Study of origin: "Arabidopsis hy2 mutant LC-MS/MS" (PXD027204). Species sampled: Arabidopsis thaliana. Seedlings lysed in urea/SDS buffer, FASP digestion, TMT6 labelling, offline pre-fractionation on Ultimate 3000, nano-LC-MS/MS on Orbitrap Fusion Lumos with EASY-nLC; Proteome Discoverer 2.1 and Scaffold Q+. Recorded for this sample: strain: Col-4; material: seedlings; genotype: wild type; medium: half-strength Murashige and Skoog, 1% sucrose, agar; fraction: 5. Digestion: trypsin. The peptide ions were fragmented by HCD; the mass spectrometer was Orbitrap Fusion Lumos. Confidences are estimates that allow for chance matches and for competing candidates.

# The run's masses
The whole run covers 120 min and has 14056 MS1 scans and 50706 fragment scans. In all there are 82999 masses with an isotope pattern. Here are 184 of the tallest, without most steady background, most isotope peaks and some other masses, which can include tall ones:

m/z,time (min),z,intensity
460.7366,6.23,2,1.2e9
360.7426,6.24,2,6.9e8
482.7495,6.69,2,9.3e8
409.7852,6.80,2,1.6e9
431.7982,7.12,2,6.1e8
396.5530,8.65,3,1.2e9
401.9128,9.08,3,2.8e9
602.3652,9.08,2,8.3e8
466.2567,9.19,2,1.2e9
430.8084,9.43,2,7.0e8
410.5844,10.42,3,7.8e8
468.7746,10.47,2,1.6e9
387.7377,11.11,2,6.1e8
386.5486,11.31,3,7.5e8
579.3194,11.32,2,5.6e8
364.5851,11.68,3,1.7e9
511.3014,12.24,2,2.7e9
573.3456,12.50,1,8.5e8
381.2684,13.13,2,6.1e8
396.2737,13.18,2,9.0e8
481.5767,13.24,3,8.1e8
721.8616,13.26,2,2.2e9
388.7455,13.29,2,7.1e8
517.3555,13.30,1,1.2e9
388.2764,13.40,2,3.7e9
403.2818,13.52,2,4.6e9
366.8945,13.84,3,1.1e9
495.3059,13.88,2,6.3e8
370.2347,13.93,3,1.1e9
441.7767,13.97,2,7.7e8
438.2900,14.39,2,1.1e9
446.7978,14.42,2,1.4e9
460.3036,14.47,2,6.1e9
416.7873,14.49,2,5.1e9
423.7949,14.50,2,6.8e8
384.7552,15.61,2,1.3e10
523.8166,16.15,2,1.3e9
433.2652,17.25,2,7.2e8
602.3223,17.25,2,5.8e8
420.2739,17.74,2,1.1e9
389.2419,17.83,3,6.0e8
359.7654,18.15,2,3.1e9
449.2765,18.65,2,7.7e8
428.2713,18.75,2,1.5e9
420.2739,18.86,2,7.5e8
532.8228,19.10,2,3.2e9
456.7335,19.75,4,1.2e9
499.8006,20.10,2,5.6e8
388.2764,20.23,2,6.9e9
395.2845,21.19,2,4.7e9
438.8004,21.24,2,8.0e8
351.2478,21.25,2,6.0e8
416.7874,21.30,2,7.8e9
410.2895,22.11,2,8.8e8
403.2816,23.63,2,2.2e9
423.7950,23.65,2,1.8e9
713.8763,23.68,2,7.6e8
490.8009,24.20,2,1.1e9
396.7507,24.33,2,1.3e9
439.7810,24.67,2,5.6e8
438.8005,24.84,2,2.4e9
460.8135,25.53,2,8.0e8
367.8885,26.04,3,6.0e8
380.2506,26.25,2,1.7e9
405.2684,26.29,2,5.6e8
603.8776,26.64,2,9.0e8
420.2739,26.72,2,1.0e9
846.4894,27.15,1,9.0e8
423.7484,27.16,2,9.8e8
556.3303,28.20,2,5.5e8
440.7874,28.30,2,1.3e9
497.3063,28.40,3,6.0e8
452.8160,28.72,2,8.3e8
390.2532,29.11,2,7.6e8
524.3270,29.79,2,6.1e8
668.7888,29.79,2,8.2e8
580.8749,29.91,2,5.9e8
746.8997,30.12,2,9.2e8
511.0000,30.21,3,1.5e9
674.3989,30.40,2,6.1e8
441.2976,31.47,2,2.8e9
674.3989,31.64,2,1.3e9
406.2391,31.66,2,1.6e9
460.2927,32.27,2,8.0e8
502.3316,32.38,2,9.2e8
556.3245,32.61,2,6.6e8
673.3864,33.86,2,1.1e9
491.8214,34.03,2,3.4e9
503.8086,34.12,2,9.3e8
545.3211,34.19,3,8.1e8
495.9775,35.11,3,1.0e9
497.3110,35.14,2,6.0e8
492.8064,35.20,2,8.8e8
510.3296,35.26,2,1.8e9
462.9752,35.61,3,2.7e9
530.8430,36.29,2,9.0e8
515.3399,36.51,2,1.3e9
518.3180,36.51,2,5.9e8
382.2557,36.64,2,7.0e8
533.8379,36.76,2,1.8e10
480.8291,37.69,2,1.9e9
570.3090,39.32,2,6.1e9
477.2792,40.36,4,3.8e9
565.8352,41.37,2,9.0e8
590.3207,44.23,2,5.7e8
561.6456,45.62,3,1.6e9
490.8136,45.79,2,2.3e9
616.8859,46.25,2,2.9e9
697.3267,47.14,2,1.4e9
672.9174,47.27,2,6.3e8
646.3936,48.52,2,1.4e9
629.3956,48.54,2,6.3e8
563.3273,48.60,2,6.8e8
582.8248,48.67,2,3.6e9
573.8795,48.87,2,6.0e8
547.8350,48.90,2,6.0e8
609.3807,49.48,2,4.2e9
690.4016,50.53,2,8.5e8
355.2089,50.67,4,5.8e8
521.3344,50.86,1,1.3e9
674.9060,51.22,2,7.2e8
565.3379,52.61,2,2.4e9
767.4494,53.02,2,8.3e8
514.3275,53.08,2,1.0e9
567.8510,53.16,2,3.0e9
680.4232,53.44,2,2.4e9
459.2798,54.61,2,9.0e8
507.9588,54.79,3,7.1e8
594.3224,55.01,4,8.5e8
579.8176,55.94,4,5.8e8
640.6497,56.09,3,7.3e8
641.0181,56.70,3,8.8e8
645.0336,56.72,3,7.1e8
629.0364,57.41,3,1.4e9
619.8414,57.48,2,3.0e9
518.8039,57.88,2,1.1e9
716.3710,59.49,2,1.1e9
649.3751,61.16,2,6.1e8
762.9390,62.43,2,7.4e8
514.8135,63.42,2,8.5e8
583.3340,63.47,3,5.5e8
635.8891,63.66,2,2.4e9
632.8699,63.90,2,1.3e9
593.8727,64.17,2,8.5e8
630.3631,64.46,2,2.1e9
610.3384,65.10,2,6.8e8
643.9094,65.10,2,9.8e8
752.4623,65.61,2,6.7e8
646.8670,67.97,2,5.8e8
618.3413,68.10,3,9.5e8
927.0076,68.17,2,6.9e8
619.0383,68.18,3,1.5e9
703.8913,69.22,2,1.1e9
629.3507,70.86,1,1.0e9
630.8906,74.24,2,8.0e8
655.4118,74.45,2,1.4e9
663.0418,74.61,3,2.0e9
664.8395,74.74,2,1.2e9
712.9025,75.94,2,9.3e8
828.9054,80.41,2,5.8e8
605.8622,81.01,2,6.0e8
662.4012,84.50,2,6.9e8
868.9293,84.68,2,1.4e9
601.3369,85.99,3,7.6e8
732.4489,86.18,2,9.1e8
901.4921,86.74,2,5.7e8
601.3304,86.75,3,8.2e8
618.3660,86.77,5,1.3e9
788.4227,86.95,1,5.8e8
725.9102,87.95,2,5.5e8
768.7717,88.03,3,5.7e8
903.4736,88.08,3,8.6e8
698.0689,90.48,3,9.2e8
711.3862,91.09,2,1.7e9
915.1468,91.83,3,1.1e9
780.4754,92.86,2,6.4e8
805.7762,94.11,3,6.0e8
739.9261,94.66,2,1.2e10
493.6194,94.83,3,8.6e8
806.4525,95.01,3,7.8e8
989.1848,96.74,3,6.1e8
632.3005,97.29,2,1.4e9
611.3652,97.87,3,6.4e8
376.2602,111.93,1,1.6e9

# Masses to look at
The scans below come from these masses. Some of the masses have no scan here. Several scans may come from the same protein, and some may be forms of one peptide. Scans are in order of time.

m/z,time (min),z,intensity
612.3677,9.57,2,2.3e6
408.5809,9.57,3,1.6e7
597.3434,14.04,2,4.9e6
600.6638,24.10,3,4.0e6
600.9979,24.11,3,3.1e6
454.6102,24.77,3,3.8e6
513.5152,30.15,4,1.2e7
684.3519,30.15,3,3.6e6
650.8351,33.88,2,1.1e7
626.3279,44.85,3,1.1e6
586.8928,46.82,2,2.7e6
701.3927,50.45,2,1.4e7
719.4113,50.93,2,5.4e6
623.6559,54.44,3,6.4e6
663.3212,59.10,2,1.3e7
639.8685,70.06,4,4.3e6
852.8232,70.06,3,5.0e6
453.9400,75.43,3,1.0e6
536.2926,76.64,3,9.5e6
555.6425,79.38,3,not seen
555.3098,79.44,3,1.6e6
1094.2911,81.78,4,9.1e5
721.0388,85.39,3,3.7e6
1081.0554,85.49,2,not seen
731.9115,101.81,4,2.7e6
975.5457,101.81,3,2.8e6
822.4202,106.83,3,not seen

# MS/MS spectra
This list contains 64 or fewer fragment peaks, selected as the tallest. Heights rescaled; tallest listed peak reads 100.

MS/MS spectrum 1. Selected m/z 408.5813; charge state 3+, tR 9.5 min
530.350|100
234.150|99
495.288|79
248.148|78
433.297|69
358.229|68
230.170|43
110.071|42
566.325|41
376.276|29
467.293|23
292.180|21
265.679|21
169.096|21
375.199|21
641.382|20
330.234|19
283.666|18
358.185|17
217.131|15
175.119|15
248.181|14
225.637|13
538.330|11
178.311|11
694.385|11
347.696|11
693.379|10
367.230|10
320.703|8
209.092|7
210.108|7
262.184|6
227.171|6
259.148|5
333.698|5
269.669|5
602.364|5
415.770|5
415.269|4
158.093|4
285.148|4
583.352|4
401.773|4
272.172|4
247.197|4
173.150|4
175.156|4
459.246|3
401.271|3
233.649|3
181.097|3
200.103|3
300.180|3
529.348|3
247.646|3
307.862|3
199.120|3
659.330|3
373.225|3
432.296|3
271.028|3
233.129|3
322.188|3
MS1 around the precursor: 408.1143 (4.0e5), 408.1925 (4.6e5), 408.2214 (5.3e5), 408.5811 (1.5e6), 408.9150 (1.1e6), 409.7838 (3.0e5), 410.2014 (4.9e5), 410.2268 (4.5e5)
Match: [+229.1629]-QHAQPGK[+229.1629], secure
Source protein: NADPH-dependent aldehyde reductase 1, chloroplastic (ChlADR1, Q9FZ42)
Fragment matches:
110.07	immonium H
200.10	AQ internal
230.17	whole tag
248.15	b2^2+
265.68	y3^2+
283.67	b3^2+
330.23	a1
347.70	b4^2+
358.23	b1
376.28	y1
433.30	y2
467.29	a2
495.29	b2
530.35	y3
538.33	a3
566.33	b3
641.38	y4-NH3
694.39	b4

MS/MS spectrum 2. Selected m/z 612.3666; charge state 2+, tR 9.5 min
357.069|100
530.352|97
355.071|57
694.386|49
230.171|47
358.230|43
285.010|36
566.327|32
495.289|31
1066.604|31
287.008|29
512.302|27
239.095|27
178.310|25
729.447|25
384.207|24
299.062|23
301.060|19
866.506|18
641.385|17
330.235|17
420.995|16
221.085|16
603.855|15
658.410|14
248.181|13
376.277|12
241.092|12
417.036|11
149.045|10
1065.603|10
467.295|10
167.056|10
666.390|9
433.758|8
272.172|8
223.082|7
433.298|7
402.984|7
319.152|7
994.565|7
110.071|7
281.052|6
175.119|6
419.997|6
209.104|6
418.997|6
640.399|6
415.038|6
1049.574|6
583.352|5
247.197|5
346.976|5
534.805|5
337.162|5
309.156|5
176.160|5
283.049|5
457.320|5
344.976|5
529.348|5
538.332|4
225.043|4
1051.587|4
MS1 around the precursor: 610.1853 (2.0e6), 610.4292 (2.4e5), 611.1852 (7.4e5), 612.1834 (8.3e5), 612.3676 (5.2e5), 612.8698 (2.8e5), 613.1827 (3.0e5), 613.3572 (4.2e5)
The same neutral mass as scan 1, in a different charge state and at about the same time. Shared peaks include scan 1's b1, b2, b3, b4, y1, y2 and y3.
Match: [+229.1629]-QHAQPGK[+229.1629], secure
Source protein: NADPH-dependent aldehyde reductase 1, chloroplastic (ChlADR1, Q9FZ42)
Fragment matches:
110.07	immonium H
230.17	whole tag
330.24	a1
337.16	HAQ internal
358.23	b1
376.28	y1
433.30	y2
433.76	y6^2+
467.30	a2
495.29	b2
530.35	y3
538.33	a3
566.33	b3
603.86	prec-NH3^2+
640.40	y4-H2O
641.39	y4-NH3
658.41	y4
666.39	a4
694.39	b4
729.45	y5
866.51	y6

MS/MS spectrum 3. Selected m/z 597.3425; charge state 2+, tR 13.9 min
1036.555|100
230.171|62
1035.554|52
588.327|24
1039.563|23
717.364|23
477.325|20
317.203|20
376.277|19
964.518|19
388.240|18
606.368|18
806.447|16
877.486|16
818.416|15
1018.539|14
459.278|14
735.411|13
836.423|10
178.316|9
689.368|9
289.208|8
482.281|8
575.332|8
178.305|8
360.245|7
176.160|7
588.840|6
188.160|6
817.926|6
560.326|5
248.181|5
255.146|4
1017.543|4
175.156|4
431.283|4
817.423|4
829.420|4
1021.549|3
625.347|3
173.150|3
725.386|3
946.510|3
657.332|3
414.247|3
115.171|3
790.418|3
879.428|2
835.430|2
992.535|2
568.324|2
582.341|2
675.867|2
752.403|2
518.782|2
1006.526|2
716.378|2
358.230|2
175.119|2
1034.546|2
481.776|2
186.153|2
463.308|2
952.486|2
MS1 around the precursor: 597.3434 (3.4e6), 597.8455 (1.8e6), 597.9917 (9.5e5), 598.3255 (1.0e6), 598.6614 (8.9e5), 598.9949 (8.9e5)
Match: [+229.1629]-SAAEETK[+229.1629], secure
Source protein: Guanylate-binding family protein (GBPL3, F4KG14)
Fragment matches:
230.17	whole tag
289.21	a1
317.20	b1
360.25	a2
376.28	y1
388.24	b2
431.28	a3
459.28	b3
477.33	y2
560.33	a4
588.33	b4
606.37	y3
689.37	a5
717.36	b5
735.41	y4
790.42	a6
806.45	y5
818.42	b6
877.49	y6

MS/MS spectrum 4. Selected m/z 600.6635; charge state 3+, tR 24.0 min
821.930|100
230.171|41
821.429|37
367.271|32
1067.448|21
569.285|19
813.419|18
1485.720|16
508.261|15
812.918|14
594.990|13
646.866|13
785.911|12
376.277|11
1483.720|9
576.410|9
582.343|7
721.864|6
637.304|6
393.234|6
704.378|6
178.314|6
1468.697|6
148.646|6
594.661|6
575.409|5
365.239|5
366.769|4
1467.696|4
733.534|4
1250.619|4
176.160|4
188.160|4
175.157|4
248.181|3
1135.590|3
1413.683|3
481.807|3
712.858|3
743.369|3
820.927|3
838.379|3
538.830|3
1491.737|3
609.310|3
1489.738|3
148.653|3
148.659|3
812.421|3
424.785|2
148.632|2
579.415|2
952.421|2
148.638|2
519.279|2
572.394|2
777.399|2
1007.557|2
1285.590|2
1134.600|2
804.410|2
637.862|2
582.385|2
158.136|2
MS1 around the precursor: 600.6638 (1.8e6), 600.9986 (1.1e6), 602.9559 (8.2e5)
Match: [+229.1629]-YDESNNDK[+229.1629]K[+229.1629], secure
Source protein: Guanylate-binding family protein (GBPL3, F4KG14)
Fragment matches:
230.17	whole tag
365.24	a1
367.27	y2^2+
376.28	y1
393.23	b1
424.79	y3^2+
481.81	y4^2+
508.26	b2
538.83	y5^2+
582.34	y6^2+
594.66	prec-H2O^3+
594.99	prec-NH3^3+
609.31	a3
637.30	b3
637.86	y7-H2O^2+
646.87	y7^2+
704.38	y8^2+
712.86	b8^2+
733.53	y2
838.38	b5
952.42	b6
1067.45	b7

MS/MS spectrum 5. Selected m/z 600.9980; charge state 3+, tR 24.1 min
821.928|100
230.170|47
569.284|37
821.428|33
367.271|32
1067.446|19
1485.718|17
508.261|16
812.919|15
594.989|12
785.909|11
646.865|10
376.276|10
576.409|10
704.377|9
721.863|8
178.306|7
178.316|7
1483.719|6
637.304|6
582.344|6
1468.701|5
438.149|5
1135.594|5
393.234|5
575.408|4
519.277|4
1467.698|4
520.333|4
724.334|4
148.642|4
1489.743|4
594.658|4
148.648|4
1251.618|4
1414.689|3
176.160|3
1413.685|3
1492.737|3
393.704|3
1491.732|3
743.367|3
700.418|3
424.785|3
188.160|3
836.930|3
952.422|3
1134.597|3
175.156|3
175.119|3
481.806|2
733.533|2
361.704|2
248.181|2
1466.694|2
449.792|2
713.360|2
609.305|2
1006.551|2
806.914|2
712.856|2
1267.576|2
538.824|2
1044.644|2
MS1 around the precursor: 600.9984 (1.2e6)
Match: [+229.1629]-YDESNNDK[+229.1629]K[+229.1629] via the M+1 peak, secure
Source protein: Guanylate-binding family protein (GBPL3, F4KG14)
Fragment matches:
230.17	whole tag
367.27	y2^2+
376.28	y1
393.23	b1
424.79	y3^2+
481.81	y4^2+
508.26	b2
538.82	y5^2+
582.34	y6^2+
594.66	prec-H2O^3+
594.99	prec-NH3^3+
609.31	a3
637.30	b3
646.87	y7^2+
704.38	y8^2+
712.86	b8^2+
713.36	b8^2+ isotope
724.33	b4
733.53	y2
952.42	b6
1067.45	b7

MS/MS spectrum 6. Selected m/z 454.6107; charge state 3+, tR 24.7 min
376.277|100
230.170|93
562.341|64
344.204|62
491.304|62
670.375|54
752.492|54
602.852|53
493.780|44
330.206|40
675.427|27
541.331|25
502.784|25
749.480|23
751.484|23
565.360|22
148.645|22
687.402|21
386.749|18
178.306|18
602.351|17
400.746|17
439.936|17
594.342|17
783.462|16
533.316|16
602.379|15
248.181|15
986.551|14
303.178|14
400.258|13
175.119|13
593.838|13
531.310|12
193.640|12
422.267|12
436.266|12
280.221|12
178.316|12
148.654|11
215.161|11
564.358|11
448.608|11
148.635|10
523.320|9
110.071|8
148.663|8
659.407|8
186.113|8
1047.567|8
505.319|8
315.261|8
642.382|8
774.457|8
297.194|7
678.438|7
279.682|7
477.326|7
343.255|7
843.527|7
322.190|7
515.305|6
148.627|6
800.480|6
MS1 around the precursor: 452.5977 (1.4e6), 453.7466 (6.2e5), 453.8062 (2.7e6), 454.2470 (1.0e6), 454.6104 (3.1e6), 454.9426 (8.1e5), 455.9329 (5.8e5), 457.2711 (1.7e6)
Match: [+229.1629]-RATELADK[+229.1629], secure
Source protein: Guanylate-binding family protein (GBPL3, F4KG14)
Fragment matches:
193.64	b1^2+
230.17	whole tag
279.68	b3^2+
344.20	b4^2+
376.28	y1
400.75	b5^2+
436.27	b6^2+
448.61	prec-H2O^3+
491.30	y2
493.78	b7^2+
541.33	b3-NH3
562.34	y3
659.41	a4
670.38	b4-NH3
675.43	y4
687.40	b4
783.46	b5-NH3
800.48	b5
986.55	b7

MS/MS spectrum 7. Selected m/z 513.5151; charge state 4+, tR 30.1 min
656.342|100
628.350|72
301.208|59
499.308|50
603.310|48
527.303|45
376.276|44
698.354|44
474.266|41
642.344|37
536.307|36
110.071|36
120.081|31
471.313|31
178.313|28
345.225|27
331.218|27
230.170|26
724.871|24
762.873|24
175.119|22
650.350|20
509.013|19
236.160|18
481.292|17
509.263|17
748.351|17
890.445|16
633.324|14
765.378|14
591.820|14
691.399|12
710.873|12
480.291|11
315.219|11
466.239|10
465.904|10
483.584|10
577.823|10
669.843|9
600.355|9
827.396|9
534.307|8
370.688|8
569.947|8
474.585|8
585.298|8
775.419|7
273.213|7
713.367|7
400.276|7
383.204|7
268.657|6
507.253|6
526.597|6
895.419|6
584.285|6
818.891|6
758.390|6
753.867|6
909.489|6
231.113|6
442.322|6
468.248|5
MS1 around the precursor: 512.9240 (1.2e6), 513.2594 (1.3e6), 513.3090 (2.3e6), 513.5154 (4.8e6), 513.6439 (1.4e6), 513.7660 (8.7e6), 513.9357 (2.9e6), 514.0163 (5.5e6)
Match: [+229.1629]-APEEGALREEHEEAVR, secure
Source protein: Guanylate-binding family protein (GBPL3, F4KG14)
Fragment matches:
110.07	immonium H
175.12	y1
230.17	whole tag
273.21	a1
301.21	b1
345.23	y3
370.69	y6^2+
465.90	y12^3+
466.24	y12^3+ isotope
474.27	y4
483.58	b11^3+
499.31	a3
509.01	prec-H2O^4+
509.26	prec-NH3^4+
526.60	b12^3+
527.30	b3
584.29	y15^3+
585.30	y5-H2O
591.82	b9^2+
603.31	y5
628.35	a4
656.34	b4
669.84	y11^2+
698.35	y12^2+
713.37	b5
724.87	b11^2+
753.87	y13-H2O^2+
762.87	y13^2+
827.40	y14^2+

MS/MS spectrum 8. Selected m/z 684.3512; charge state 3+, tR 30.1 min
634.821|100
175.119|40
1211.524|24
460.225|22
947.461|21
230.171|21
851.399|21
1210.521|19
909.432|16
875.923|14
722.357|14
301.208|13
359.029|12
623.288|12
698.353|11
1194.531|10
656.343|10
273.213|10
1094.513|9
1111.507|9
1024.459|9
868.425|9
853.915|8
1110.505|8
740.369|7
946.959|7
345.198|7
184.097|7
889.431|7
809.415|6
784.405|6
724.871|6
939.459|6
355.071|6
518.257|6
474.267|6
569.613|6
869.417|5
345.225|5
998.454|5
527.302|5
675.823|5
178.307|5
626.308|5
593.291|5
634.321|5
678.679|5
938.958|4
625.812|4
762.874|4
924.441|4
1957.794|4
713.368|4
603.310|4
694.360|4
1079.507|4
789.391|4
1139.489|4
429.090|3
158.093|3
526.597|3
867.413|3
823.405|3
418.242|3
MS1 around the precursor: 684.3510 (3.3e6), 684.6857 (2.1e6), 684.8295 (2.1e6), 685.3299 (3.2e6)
The same neutral mass as scan 7, at another charge and at about the same time. Shared peaks include that scan's b5, b11^2+, y1, y3, y4, y5, y12^2+ and y13^2+.
Match: [+229.1629]-APEEGALREEHEEAVR, secure
Source protein: Guanylate-binding family protein (GBPL3, F4KG14)
Fragment matches:
158.09	y1-NH3
175.12	y1
230.17	whole tag
273.21	a1
301.21	b1
345.23	y3
474.27	y4
527.30	b3
603.31	y5
625.81	y10-NH3^2+
626.31	y10-NH3^2+ isotope
634.32	y10^2+
656.34	b4
678.68	prec-NH3^3+
698.35	y12^2+
713.37	b5
722.36	y6-H2O
724.87	b11^2+
740.37	y6
762.87	y13^2+
784.41	b6
789.39	b12^2+
851.40	y7-H2O
853.92	b13^2+
867.41	y15-NH3^2+
869.42	y7
875.92	y15^2+
889.43	b14^2+
938.96	b15^2+
939.46	b15^2+ isotope
998.45	y8

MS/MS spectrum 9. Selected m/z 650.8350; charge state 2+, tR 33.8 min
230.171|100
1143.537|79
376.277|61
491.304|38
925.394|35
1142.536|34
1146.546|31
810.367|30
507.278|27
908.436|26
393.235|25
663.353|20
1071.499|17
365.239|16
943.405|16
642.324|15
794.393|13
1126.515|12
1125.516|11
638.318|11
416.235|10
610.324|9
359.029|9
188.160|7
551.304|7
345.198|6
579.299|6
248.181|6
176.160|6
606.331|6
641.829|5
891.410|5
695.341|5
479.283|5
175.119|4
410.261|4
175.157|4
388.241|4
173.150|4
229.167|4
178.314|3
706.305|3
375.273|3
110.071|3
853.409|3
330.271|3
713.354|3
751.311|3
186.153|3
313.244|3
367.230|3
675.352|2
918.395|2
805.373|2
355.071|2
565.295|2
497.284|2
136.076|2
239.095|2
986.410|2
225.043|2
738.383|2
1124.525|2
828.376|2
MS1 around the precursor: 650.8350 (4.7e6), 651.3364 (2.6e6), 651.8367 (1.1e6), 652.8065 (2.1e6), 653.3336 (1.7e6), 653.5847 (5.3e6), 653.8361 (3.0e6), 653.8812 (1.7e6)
Match: [+229.1629]-YNMGDDK[+229.1629], secure
Source protein: Calcium-dependent protein kinase 3 (CPK3, Q42479)
Fragment matches:
136.08	immonium Y
230.17	whole tag
365.24	a1
376.28	y1
393.24	b1
479.28	a2
491.30	y2
507.28	b2
606.33	y3
610.32	a3
638.32	b3
641.83	prec-H2O^2+
642.32	prec-NH3^2+
663.35	y4
695.34	b4
794.39	y5
810.37	b5
891.41	y6-NH3
908.44	y6
925.39	b6

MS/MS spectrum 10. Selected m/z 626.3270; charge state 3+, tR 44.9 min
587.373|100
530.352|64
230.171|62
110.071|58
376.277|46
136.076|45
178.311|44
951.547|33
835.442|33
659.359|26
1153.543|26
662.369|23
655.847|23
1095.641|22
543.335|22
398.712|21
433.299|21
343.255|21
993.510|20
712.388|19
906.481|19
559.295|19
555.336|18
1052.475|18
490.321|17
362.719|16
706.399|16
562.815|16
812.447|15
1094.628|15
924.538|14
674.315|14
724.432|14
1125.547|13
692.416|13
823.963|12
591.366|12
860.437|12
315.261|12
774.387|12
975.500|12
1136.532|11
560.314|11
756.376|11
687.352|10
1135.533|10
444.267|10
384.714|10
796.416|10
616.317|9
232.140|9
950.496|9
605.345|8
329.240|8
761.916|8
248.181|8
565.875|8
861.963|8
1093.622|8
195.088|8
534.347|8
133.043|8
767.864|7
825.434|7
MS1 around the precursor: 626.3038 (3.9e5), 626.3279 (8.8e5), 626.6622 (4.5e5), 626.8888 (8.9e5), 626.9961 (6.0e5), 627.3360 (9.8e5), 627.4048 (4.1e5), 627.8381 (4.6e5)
Match: [+229.1629]-LAEYEASC[+57.0215]HGPGK[+229.1629], secure
Source protein: Guanylate-binding family protein (GBPL3, F4KG14)
Fragment matches:
110.07	immonium H
133.04	immonium C(cam)
136.08	immonium Y
195.09	HG internal
230.17	whole tag
315.26	a1
343.26	b1
362.72	y5^2+
376.28	y1
433.30	y2
530.35	y3
543.34	b3
587.37	y4
674.32	b10^2+
706.40	b4
724.43	y5
767.86	y12^2+
835.44	b5
906.48	b6
975.50	b7-H2O
993.51	b7
1125.55	a8
1135.53	b8-H2O
1136.53	b8-H2O isotope
1153.54	b8

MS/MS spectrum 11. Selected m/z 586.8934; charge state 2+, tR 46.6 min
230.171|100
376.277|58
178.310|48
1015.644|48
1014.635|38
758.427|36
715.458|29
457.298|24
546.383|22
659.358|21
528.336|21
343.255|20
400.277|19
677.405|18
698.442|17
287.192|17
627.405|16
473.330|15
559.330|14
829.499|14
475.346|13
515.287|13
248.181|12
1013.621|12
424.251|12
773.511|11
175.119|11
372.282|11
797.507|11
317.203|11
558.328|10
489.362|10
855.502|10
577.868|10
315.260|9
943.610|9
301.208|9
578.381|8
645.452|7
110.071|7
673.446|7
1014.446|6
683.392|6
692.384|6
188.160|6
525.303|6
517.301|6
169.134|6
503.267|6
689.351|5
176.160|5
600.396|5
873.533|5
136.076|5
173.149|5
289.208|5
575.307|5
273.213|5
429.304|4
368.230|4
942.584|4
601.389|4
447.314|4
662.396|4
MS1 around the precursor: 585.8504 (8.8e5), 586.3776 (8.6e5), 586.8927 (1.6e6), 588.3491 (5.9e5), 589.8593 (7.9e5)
Match: [+229.1629]-GIQVAVK[+229.1629], uncertain; [+229.1629]-GLQVAVK[+229.1629], uncertain
The I/L forms fit the peaks equally well.
Source protein: Serine/threonine-protein kinase 12 (BHP, Q93Z30) (or a close relative)
Fragment matches for the leading candidate:
230.17	whole tag
287.19	b1
372.28	a2
376.28	y1
400.28	b2
475.35	y2
528.34	b3
546.38	y3
578.38	prec-NH3^2+
627.41	b4
645.45	y4
698.44	b5
773.51	y5
797.51	b6

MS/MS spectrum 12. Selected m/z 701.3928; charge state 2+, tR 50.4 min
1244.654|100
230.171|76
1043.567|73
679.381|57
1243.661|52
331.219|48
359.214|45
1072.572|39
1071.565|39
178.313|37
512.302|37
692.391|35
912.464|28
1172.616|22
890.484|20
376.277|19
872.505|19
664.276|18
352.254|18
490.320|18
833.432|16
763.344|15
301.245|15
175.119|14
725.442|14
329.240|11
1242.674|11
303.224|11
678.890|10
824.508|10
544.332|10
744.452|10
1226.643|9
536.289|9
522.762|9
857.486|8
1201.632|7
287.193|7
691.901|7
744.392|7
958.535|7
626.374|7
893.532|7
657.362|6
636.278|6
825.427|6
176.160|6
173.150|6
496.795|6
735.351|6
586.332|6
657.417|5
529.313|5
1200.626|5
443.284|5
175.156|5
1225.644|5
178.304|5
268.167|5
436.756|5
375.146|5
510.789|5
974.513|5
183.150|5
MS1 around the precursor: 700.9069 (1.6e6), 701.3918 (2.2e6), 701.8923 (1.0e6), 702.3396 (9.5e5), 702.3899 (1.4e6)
Match: [+229.1629]-EPIGVVSVC[+57.0215]GR, secure
Source protein: Guanylate-binding family protein (GBPL3, F4KG14)
Fragment matches:
175.12	y1
230.17	whole tag
268.17	PIG internal
331.22	a1
359.21	b1
375.15	y3-NH3
626.37	b4
692.39	prec-H2O^2+
725.44	b5
824.51	b6
833.43	y8
893.53	b7-H2O
1043.57	y10
Probable second peptide in the scan: [+229.1629]-VNTISAGPLGSR (2+, m/z 700.91): b2 443.28, y5 529.31, b3 544.33, y6 586.33, b4 657.42, b5 744.45, y9 857.49, b7 872.51, y10 958.54, y11 1072.57

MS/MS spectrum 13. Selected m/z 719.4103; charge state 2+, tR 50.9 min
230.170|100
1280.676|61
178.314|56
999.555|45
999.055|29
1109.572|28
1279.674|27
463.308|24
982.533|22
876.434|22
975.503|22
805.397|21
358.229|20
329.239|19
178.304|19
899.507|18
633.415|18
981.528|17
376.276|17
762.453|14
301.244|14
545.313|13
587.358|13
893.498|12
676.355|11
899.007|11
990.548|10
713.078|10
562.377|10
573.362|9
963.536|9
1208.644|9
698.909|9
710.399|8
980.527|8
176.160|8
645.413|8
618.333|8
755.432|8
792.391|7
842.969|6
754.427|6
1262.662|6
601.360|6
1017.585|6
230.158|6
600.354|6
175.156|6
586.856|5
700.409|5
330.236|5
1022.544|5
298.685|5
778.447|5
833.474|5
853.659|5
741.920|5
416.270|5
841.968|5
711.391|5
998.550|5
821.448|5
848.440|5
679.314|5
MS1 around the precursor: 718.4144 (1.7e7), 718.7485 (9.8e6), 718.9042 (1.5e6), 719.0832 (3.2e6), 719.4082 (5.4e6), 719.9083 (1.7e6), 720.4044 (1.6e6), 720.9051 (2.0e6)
Match: [+229.1629]-VSEMEAVSK[+229.1629], probable
Source protein: Guanylate-binding family protein (GBPL3, F4KG14)
Fragment matches:
230.17	whole tag
301.24	a1
329.24	b1
376.28	y1
416.27	b2
463.31	y2
545.31	b3
562.38	y3
633.42	y4
676.36	b4
710.40	prec-H2O^2+
762.45	y5
805.40	b5
848.44	a6
876.43	b6
893.50	y6
975.50	b7
1022.54	y7
1109.57	y8

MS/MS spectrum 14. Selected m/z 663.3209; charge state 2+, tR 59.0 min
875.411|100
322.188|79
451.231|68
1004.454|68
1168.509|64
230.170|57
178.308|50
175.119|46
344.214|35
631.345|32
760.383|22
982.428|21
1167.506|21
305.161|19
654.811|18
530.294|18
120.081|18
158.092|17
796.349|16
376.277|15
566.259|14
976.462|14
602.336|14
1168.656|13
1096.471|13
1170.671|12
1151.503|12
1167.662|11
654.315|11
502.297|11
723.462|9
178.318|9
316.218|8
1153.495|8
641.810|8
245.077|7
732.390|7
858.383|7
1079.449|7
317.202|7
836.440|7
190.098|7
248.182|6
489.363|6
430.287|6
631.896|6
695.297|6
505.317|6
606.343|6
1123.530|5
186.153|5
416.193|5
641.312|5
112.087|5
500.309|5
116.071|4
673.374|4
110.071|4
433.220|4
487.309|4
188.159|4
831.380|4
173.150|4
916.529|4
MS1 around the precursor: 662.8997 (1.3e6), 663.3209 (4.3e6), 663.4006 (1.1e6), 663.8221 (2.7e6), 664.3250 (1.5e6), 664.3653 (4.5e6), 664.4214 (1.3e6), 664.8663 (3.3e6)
Match: [+229.1629]-NWTEDEFR, secure
Source protein: Heterogeneous nuclear ribonucleoprotein Q (LIF2, Q9ASP6)
Fragment matches:
112.09	immonium R-NH3
120.08	immonium F
158.09	y1-NH3
175.12	y1
230.17	whole tag
245.08	ED internal
305.16	y2-NH3
316.22	a1
322.19	y2
344.21	b1
433.22	y3-H2O
451.23	y3
502.30	a2
530.29	b2
566.26	y4
631.35	b3
654.32	prec-H2O^2+
654.81	prec-NH3^2+
695.30	y5
732.39	a4
760.38	b4
796.35	y6
858.38	b5-NH3
875.41	b5
976.46	a6
982.43	y7
1004.45	b6

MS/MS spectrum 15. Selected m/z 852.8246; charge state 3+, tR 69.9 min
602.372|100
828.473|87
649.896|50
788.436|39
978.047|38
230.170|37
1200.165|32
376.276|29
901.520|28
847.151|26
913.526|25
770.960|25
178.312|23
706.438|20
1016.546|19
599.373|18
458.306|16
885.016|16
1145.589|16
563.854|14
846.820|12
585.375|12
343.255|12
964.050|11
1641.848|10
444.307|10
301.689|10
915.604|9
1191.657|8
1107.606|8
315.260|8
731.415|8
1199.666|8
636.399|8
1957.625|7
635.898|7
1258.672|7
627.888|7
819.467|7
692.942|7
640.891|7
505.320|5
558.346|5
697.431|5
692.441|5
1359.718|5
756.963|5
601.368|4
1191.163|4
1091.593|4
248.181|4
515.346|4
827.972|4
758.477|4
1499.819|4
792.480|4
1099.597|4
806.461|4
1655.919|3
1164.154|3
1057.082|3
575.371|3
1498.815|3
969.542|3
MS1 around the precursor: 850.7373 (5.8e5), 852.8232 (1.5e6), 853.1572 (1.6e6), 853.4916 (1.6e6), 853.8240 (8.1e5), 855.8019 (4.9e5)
Match: [+229.1629]-LTNK[+229.1629]PNATIEDLGEPEK[+229.1629], secure
Source protein: PsbP domain-containing protein 6, chloroplastic (PPD6, Q9LXX5)
Fragment matches:
230.17	whole tag
301.69	y3^2+
315.26	a1
343.26	b1
376.28	y1
444.31	b2
458.31	b4^2+
505.32	y2
558.35	b3
563.85	b6^2+
599.37	b7^2+
602.37	y3
640.89	b8-H2O^2+
649.90	b8^2+
697.43	b9-H2O^2+
706.44	b9^2+
731.42	y4
770.96	b10^2+
788.44	y5
819.47	b11-H2O^2+
828.47	b11^2+
846.82	prec-H2O^3+
847.15	prec-NH3^3+
885.02	b12^2+
901.52	y6
913.53	b13^2+
915.60	b4
969.54	b14-NH3^2+
978.05	b14^2+
1016.55	y7
1057.08	y15^2+
1107.61	y16^2+
1145.59	y8
1258.67	y9
1359.72	y10
1641.85	y13

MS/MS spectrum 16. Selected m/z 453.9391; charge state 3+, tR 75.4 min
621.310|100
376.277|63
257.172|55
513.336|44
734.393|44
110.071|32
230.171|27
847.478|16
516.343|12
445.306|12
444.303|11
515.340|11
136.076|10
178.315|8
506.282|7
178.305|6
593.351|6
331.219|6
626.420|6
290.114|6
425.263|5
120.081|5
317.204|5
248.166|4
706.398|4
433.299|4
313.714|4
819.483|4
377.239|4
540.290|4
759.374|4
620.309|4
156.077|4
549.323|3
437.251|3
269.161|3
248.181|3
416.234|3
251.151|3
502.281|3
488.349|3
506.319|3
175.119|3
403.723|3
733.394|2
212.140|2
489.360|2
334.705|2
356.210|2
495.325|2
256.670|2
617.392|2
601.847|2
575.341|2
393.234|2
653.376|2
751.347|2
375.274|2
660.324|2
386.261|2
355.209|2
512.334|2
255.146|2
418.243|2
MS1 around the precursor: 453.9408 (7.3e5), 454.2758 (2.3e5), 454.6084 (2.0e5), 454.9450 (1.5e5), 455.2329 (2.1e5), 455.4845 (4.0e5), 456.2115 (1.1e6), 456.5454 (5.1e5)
Match: [+229.1629]-FEDLLHK[+229.1629], secure
Source protein: Guanylate-binding family protein (GBPL3, F4KG14)
Fragment matches:
110.07	immonium H
120.08	immonium F
230.17	whole tag
251.15	LH internal
257.17	y2^2+
313.71	y3^2+
376.28	y1
377.24	b1
495.33	y2-H2O
506.28	b2
513.34	y2
621.31	b3
626.42	y3
706.40	a4
734.39	b4
819.48	a5
847.48	b5

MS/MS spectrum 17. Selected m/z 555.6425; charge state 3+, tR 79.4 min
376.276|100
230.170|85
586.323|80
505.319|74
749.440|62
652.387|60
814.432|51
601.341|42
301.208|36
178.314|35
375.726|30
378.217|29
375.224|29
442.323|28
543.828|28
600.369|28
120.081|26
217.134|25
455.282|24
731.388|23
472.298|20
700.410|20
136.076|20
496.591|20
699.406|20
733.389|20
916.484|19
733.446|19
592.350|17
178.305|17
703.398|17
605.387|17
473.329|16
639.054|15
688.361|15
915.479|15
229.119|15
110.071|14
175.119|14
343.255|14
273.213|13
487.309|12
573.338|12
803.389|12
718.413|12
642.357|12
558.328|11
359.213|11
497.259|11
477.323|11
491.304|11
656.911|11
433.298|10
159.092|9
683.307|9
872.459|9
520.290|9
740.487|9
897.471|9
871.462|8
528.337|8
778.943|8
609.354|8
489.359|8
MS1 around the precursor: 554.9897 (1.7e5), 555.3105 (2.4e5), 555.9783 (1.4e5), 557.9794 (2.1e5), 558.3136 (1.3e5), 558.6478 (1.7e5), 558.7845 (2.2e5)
Match: [+229.1629]-APGMLDTPFEK[+229.1629] via the M+1 peak, secure
Source protein: Bifunctional TH2 protein, mitochondrial (TH2, F4KFT7)
Fragment matches:
120.08	immonium F
229.12	LD internal
230.17	whole tag
273.21	a1
301.21	b1
375.22	y4^2+
375.73	y4^2+ isotope
376.28	y1
455.28	b3
487.31	y2-H2O
505.32	y2
558.33	a4
586.32	b4
652.39	y3
699.41	b5
700.41	b5 isotope
749.44	y4
814.43	b6
897.47	b7-H2O
915.48	b7
916.48	b7 isotope

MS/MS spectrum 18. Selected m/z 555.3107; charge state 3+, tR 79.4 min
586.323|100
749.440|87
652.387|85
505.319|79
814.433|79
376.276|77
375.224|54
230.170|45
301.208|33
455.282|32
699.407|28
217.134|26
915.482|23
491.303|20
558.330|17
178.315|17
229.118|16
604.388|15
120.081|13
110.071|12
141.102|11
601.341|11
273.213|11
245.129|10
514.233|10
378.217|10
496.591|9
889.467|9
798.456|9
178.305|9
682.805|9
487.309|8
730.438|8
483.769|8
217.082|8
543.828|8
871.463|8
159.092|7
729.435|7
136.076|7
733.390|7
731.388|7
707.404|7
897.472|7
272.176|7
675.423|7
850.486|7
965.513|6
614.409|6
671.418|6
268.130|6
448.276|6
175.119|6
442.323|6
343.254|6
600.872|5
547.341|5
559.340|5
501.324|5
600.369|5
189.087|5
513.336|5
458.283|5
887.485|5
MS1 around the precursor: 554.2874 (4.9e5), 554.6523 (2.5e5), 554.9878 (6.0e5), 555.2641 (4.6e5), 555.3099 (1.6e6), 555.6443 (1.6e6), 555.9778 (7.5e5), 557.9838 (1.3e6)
Match: [+229.1629]-APGMLDTPFEK[+229.1629], secure
Source protein: Bifunctional TH2 protein, mitochondrial (TH2, F4KFT7)
Fragment matches:
120.08	immonium F
189.09	DT-CO internal
217.08	DT internal
217.13	PF-CO internal
229.12	LD internal
230.17	whole tag
245.13	PF internal
273.21	a1
301.21	b1
375.22	y4^2+
376.28	y1
455.28	b3
487.31	y2-H2O
505.32	y2
514.23	PGMLD internal
558.33	a4
586.32	b4
652.39	y3
699.41	b5
749.44	y4
814.43	b6
850.49	y5
887.49	a7
897.47	b7-H2O
915.48	b7
965.51	y6

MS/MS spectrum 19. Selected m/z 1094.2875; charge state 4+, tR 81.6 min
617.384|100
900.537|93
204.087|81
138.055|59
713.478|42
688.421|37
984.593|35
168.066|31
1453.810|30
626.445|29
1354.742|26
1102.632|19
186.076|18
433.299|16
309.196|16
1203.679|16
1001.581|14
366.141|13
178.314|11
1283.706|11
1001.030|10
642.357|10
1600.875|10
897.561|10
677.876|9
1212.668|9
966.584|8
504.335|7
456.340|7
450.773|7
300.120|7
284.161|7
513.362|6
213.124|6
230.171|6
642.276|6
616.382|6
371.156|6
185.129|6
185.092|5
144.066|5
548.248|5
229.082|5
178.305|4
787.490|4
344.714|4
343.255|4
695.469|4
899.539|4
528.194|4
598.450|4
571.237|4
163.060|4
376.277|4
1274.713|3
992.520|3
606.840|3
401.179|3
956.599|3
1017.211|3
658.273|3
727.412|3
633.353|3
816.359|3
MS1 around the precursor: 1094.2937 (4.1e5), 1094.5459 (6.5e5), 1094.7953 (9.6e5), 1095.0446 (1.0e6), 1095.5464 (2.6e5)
Match: unassigned

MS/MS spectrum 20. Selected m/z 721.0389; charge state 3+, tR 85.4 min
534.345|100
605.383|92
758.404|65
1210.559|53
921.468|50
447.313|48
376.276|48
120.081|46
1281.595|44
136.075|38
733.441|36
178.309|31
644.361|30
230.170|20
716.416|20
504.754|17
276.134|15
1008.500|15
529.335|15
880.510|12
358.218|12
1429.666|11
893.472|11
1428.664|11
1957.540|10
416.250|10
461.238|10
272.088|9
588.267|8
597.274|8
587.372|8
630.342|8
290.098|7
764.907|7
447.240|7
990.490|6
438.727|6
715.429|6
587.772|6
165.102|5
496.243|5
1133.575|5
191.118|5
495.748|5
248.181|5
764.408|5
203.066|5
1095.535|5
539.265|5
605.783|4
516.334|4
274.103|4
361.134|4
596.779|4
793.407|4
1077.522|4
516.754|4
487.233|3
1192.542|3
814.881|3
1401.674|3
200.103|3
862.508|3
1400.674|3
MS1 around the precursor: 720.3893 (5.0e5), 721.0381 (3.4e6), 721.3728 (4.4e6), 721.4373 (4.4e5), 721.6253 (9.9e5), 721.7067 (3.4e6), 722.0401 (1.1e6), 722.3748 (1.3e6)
Match: [+229.1629]-WIDNYSSDAFQASAK[+229.1629], secure
Source protein: Bifunctional TH2 protein, mitochondrial (TH2, F4KFT7)
Fragment matches:
120.08	immonium F
136.08	immonium Y
200.10	QA internal
203.07	SD internal
230.17	whole tag
272.09	SSD-H2O internal
274.10	SDA internal
276.13	FQ internal
290.10	SSD internal
358.22	y5-H2O^2+
361.13	SSDA internal
376.28	y1
416.25	b1
447.31	y2
516.33	y3-H2O
529.34	b2
534.35	y3
587.37	y4-H2O
605.38	y4
644.36	b3
715.43	y5-H2O
716.42	y5-NH3
733.44	y5
758.40	b4
880.51	y6
893.47	a5
921.47	b5
990.49	b6-H2O
1008.50	b6
1077.52	b7-H2O
1095.54	b7
1192.54	b8-H2O
1210.56	b8
1281.60	b9
1400.67	a10
1401.67	a10 isotope
1428.66	b10
1429.67	b10 isotope

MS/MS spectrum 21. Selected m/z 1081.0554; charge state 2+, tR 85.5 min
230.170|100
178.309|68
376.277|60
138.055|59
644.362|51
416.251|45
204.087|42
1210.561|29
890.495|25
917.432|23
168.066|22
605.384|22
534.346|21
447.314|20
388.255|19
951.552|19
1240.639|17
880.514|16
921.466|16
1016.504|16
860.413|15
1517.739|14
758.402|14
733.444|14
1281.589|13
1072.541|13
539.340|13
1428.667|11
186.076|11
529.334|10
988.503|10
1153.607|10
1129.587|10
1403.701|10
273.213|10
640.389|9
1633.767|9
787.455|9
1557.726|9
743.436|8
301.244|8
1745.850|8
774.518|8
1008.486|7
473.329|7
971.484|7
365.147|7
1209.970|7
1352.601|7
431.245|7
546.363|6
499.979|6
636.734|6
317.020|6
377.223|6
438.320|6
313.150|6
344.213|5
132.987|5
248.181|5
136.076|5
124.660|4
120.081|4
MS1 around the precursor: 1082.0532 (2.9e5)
Same neutral mass as scan 20, at another charge and at about the same time. Shared peaks include scan 20's b9, b10, y1, y2, y3, y4, y5 and y6.
Match: [+229.1629]-WIDNYSSDAFQASAK[+229.1629], secure
Source protein: Bifunctional TH2 protein, mitochondrial (TH2, F4KFT7)
Fragment matches:
120.08	immonium F
136.08	immonium Y
230.17	whole tag
365.15	NYS internal
376.28	y1
388.26	a1
416.25	b1
447.31	y2
529.33	b2
534.35	y3
605.38	y4
644.36	b3
733.44	y5
758.40	b4
880.51	y6
921.47	b5
951.55	y7
1072.54	prec-NH3^2+
1153.61	y9
1210.56	b8
1240.64	y10
1281.59	b9
1403.70	y11
1428.67	b10
1517.74	y12
1745.85	y14

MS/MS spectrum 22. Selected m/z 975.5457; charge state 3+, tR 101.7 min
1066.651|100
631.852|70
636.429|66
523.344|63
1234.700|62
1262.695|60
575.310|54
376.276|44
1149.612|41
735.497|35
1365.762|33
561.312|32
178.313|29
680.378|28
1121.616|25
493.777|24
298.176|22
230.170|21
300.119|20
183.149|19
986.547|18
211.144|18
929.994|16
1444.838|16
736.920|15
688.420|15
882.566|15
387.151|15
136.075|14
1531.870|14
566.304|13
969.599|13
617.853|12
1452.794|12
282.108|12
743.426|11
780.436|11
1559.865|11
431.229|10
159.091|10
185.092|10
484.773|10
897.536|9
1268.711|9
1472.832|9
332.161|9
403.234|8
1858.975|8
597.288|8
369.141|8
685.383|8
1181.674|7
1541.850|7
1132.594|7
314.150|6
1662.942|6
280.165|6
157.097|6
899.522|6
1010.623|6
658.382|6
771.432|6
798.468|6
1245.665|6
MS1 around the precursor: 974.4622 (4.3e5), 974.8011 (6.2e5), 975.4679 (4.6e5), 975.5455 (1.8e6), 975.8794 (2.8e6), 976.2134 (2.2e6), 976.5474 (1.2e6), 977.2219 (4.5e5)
Match: [+229.1629]-REVEVGSYLPLSPSDPSFVLFK[+229.1629], secure
Source protein: PsbP domain-containing protein 6, chloroplastic (PPD6, Q9LXX5)
Fragment matches:
136.08	immonium Y
157.10	VG internal
183.15	LP-CO internal
185.09	SP internal
211.14	LP internal
230.17	whole tag
280.17	PLS-H2O internal
282.11	PSD-H2O internal
298.18	PLS internal
300.12	PSD internal
314.15	PSF-H2O internal
332.16	PSF internal
376.28	y1
387.15	SPSD internal
431.23	PSFV internal
484.77	b7-H2O^2+
493.78	b7^2+
523.34	y2
566.30	b8-H2O^2+
575.31	b8^2+
597.29	PLSPSD internal
631.85	b9^2+
636.43	y3
680.38	b10^2+
735.50	y4
736.92	b11^2+
743.43	b4
771.43	b12-H2O^2+
780.44	b12^2+
882.57	y5
899.52	b6
929.99	b15^2+
969.60	y6
986.55	b7
1066.65	y7
1121.62	a8
1132.59	b8-NH3
1149.61	b8
1181.67	y8
1234.70	a9
1245.67	b9-NH3
1262.70	b9
1268.71	y9
1365.76	y10
1444.84	a11
1452.79	y11
1472.83	b11
1531.87	a12
1541.85	b12-H2O
1559.87	b12
1662.94	y13
1858.98	b15

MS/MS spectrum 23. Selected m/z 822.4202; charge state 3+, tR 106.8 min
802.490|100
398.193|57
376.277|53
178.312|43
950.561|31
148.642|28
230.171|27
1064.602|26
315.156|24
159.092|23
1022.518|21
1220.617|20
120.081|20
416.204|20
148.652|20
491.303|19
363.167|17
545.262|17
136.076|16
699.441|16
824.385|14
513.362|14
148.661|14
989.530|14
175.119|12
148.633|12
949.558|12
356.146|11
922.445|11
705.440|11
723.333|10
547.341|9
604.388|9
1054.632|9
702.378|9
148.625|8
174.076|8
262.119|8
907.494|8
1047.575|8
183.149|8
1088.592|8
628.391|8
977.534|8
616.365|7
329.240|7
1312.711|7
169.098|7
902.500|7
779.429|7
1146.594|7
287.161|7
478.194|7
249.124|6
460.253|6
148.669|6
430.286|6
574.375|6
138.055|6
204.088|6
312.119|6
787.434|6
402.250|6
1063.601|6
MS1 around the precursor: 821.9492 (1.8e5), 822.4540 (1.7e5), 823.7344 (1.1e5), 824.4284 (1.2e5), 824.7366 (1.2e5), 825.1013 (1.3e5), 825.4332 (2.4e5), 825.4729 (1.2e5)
Match: [+229.1629]-TVWYQDPEEVSSLLEAVDR, probable
Source protein: Exocyst complex component EXO70C2 (EXO70C2, Q9FFX6)
Fragment matches:
136.08	immonium Y
159.09	immonium W
175.12	y1
230.17	whole tag
430.29	b2
460.25	y4
616.37	b3
702.38	y6
779.43	b4
902.50	y8
907.49	b5
989.53	y9
1022.52	b6
1088.59	y10

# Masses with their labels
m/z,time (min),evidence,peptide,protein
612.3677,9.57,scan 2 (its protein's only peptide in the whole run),[+229.1629]-QHAQPGK[+229.1629],ChlADR1 (rests on one peptide)
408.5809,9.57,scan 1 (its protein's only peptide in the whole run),[+229.1629]-QHAQPGK[+229.1629],ChlADR1 (rests on one peptide)
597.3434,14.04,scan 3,[+229.1629]-SAAEETK[+229.1629],GBPL3
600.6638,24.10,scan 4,[+229.1629]-YDESNNDK[+229.1629]K[+229.1629],GBPL3
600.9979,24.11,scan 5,[+229.1629]-YDESNNDK[+229.1629]K[+229.1629] via the M+1 peak,GBPL3
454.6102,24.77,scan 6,[+229.1629]-RATELADK[+229.1629],GBPL3
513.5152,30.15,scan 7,[+229.1629]-APEEGALREEHEEAVR,GBPL3
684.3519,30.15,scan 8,[+229.1629]-APEEGALREEHEEAVR,GBPL3
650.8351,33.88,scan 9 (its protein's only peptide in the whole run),[+229.1629]-YNMGDDK[+229.1629],CPK3 (rests on one peptide)
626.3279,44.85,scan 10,[+229.1629]-LAEYEASC[+57.0215]HGPGK[+229.1629],GBPL3
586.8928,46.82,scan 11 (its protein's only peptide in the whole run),[+229.1629]-GIQVAVK[+229.1629] (I or L uncertain),BHP (or a close relative) (rests on one peptide)
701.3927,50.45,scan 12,[+229.1629]-EPIGVVSVC[+57.0215]GR,GBPL3
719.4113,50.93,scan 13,[+229.1629]-VSEMEAVSK[+229.1629],GBPL3
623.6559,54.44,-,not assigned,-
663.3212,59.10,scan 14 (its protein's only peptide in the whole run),[+229.1629]-NWTEDEFR,LIF2 (rests on one peptide)
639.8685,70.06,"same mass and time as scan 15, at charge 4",[+229.1629]-LTNK[+229.1629]PNATIEDLGEPEK[+229.1629],PPD6
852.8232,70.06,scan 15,[+229.1629]-LTNK[+229.1629]PNATIEDLGEPEK[+229.1629],PPD6
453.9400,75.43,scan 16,[+229.1629]-FEDLLHK[+229.1629],GBPL3
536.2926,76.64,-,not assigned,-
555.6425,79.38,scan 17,[+229.1629]-APGMLDTPFEK[+229.1629] via the M+1 peak,TH2
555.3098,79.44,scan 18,[+229.1629]-APGMLDTPFEK[+229.1629],TH2
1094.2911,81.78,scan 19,not assigned,-
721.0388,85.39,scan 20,[+229.1629]-WIDNYSSDAFQASAK[+229.1629],TH2
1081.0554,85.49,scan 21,[+229.1629]-WIDNYSSDAFQASAK[+229.1629],TH2
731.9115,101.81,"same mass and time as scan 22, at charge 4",[+229.1629]-REVEVGSYLPLSPSDPSFVLFK[+229.1629],PPD6
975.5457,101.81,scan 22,[+229.1629]-REVEVGSYLPLSPSDPSFVLFK[+229.1629],PPD6
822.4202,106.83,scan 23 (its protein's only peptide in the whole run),[+229.1629]-TVWYQDPEEVSSLLEAVDR,EXO70C2 (rests on one peptide)

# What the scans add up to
- Scans 3, 4, 5, 6, 7, 8, 10, 12, 13 and 16: 8 peptides of Guanylate-binding family protein (GBPL3, F4KG14). These scans cover residues 68-78, 374-389, 409-415, 469-481, 547-555, 641-647, 800-807 and 859-867 of its 1082 residues.
- Scans 15 and 22: 2 peptides of PsbP domain-containing protein 6, chloroplastic (PPD6, Q9LXX5). These scans cover residues 68-89 and 159-175 of its 262 residues.
- Scans 17, 18, 20 and 21: 2 peptides of Bifunctional TH2 protein, mitochondrial (TH2, F4KFT7). These scans cover residues 189-199 and 240-254 of its 617 residues.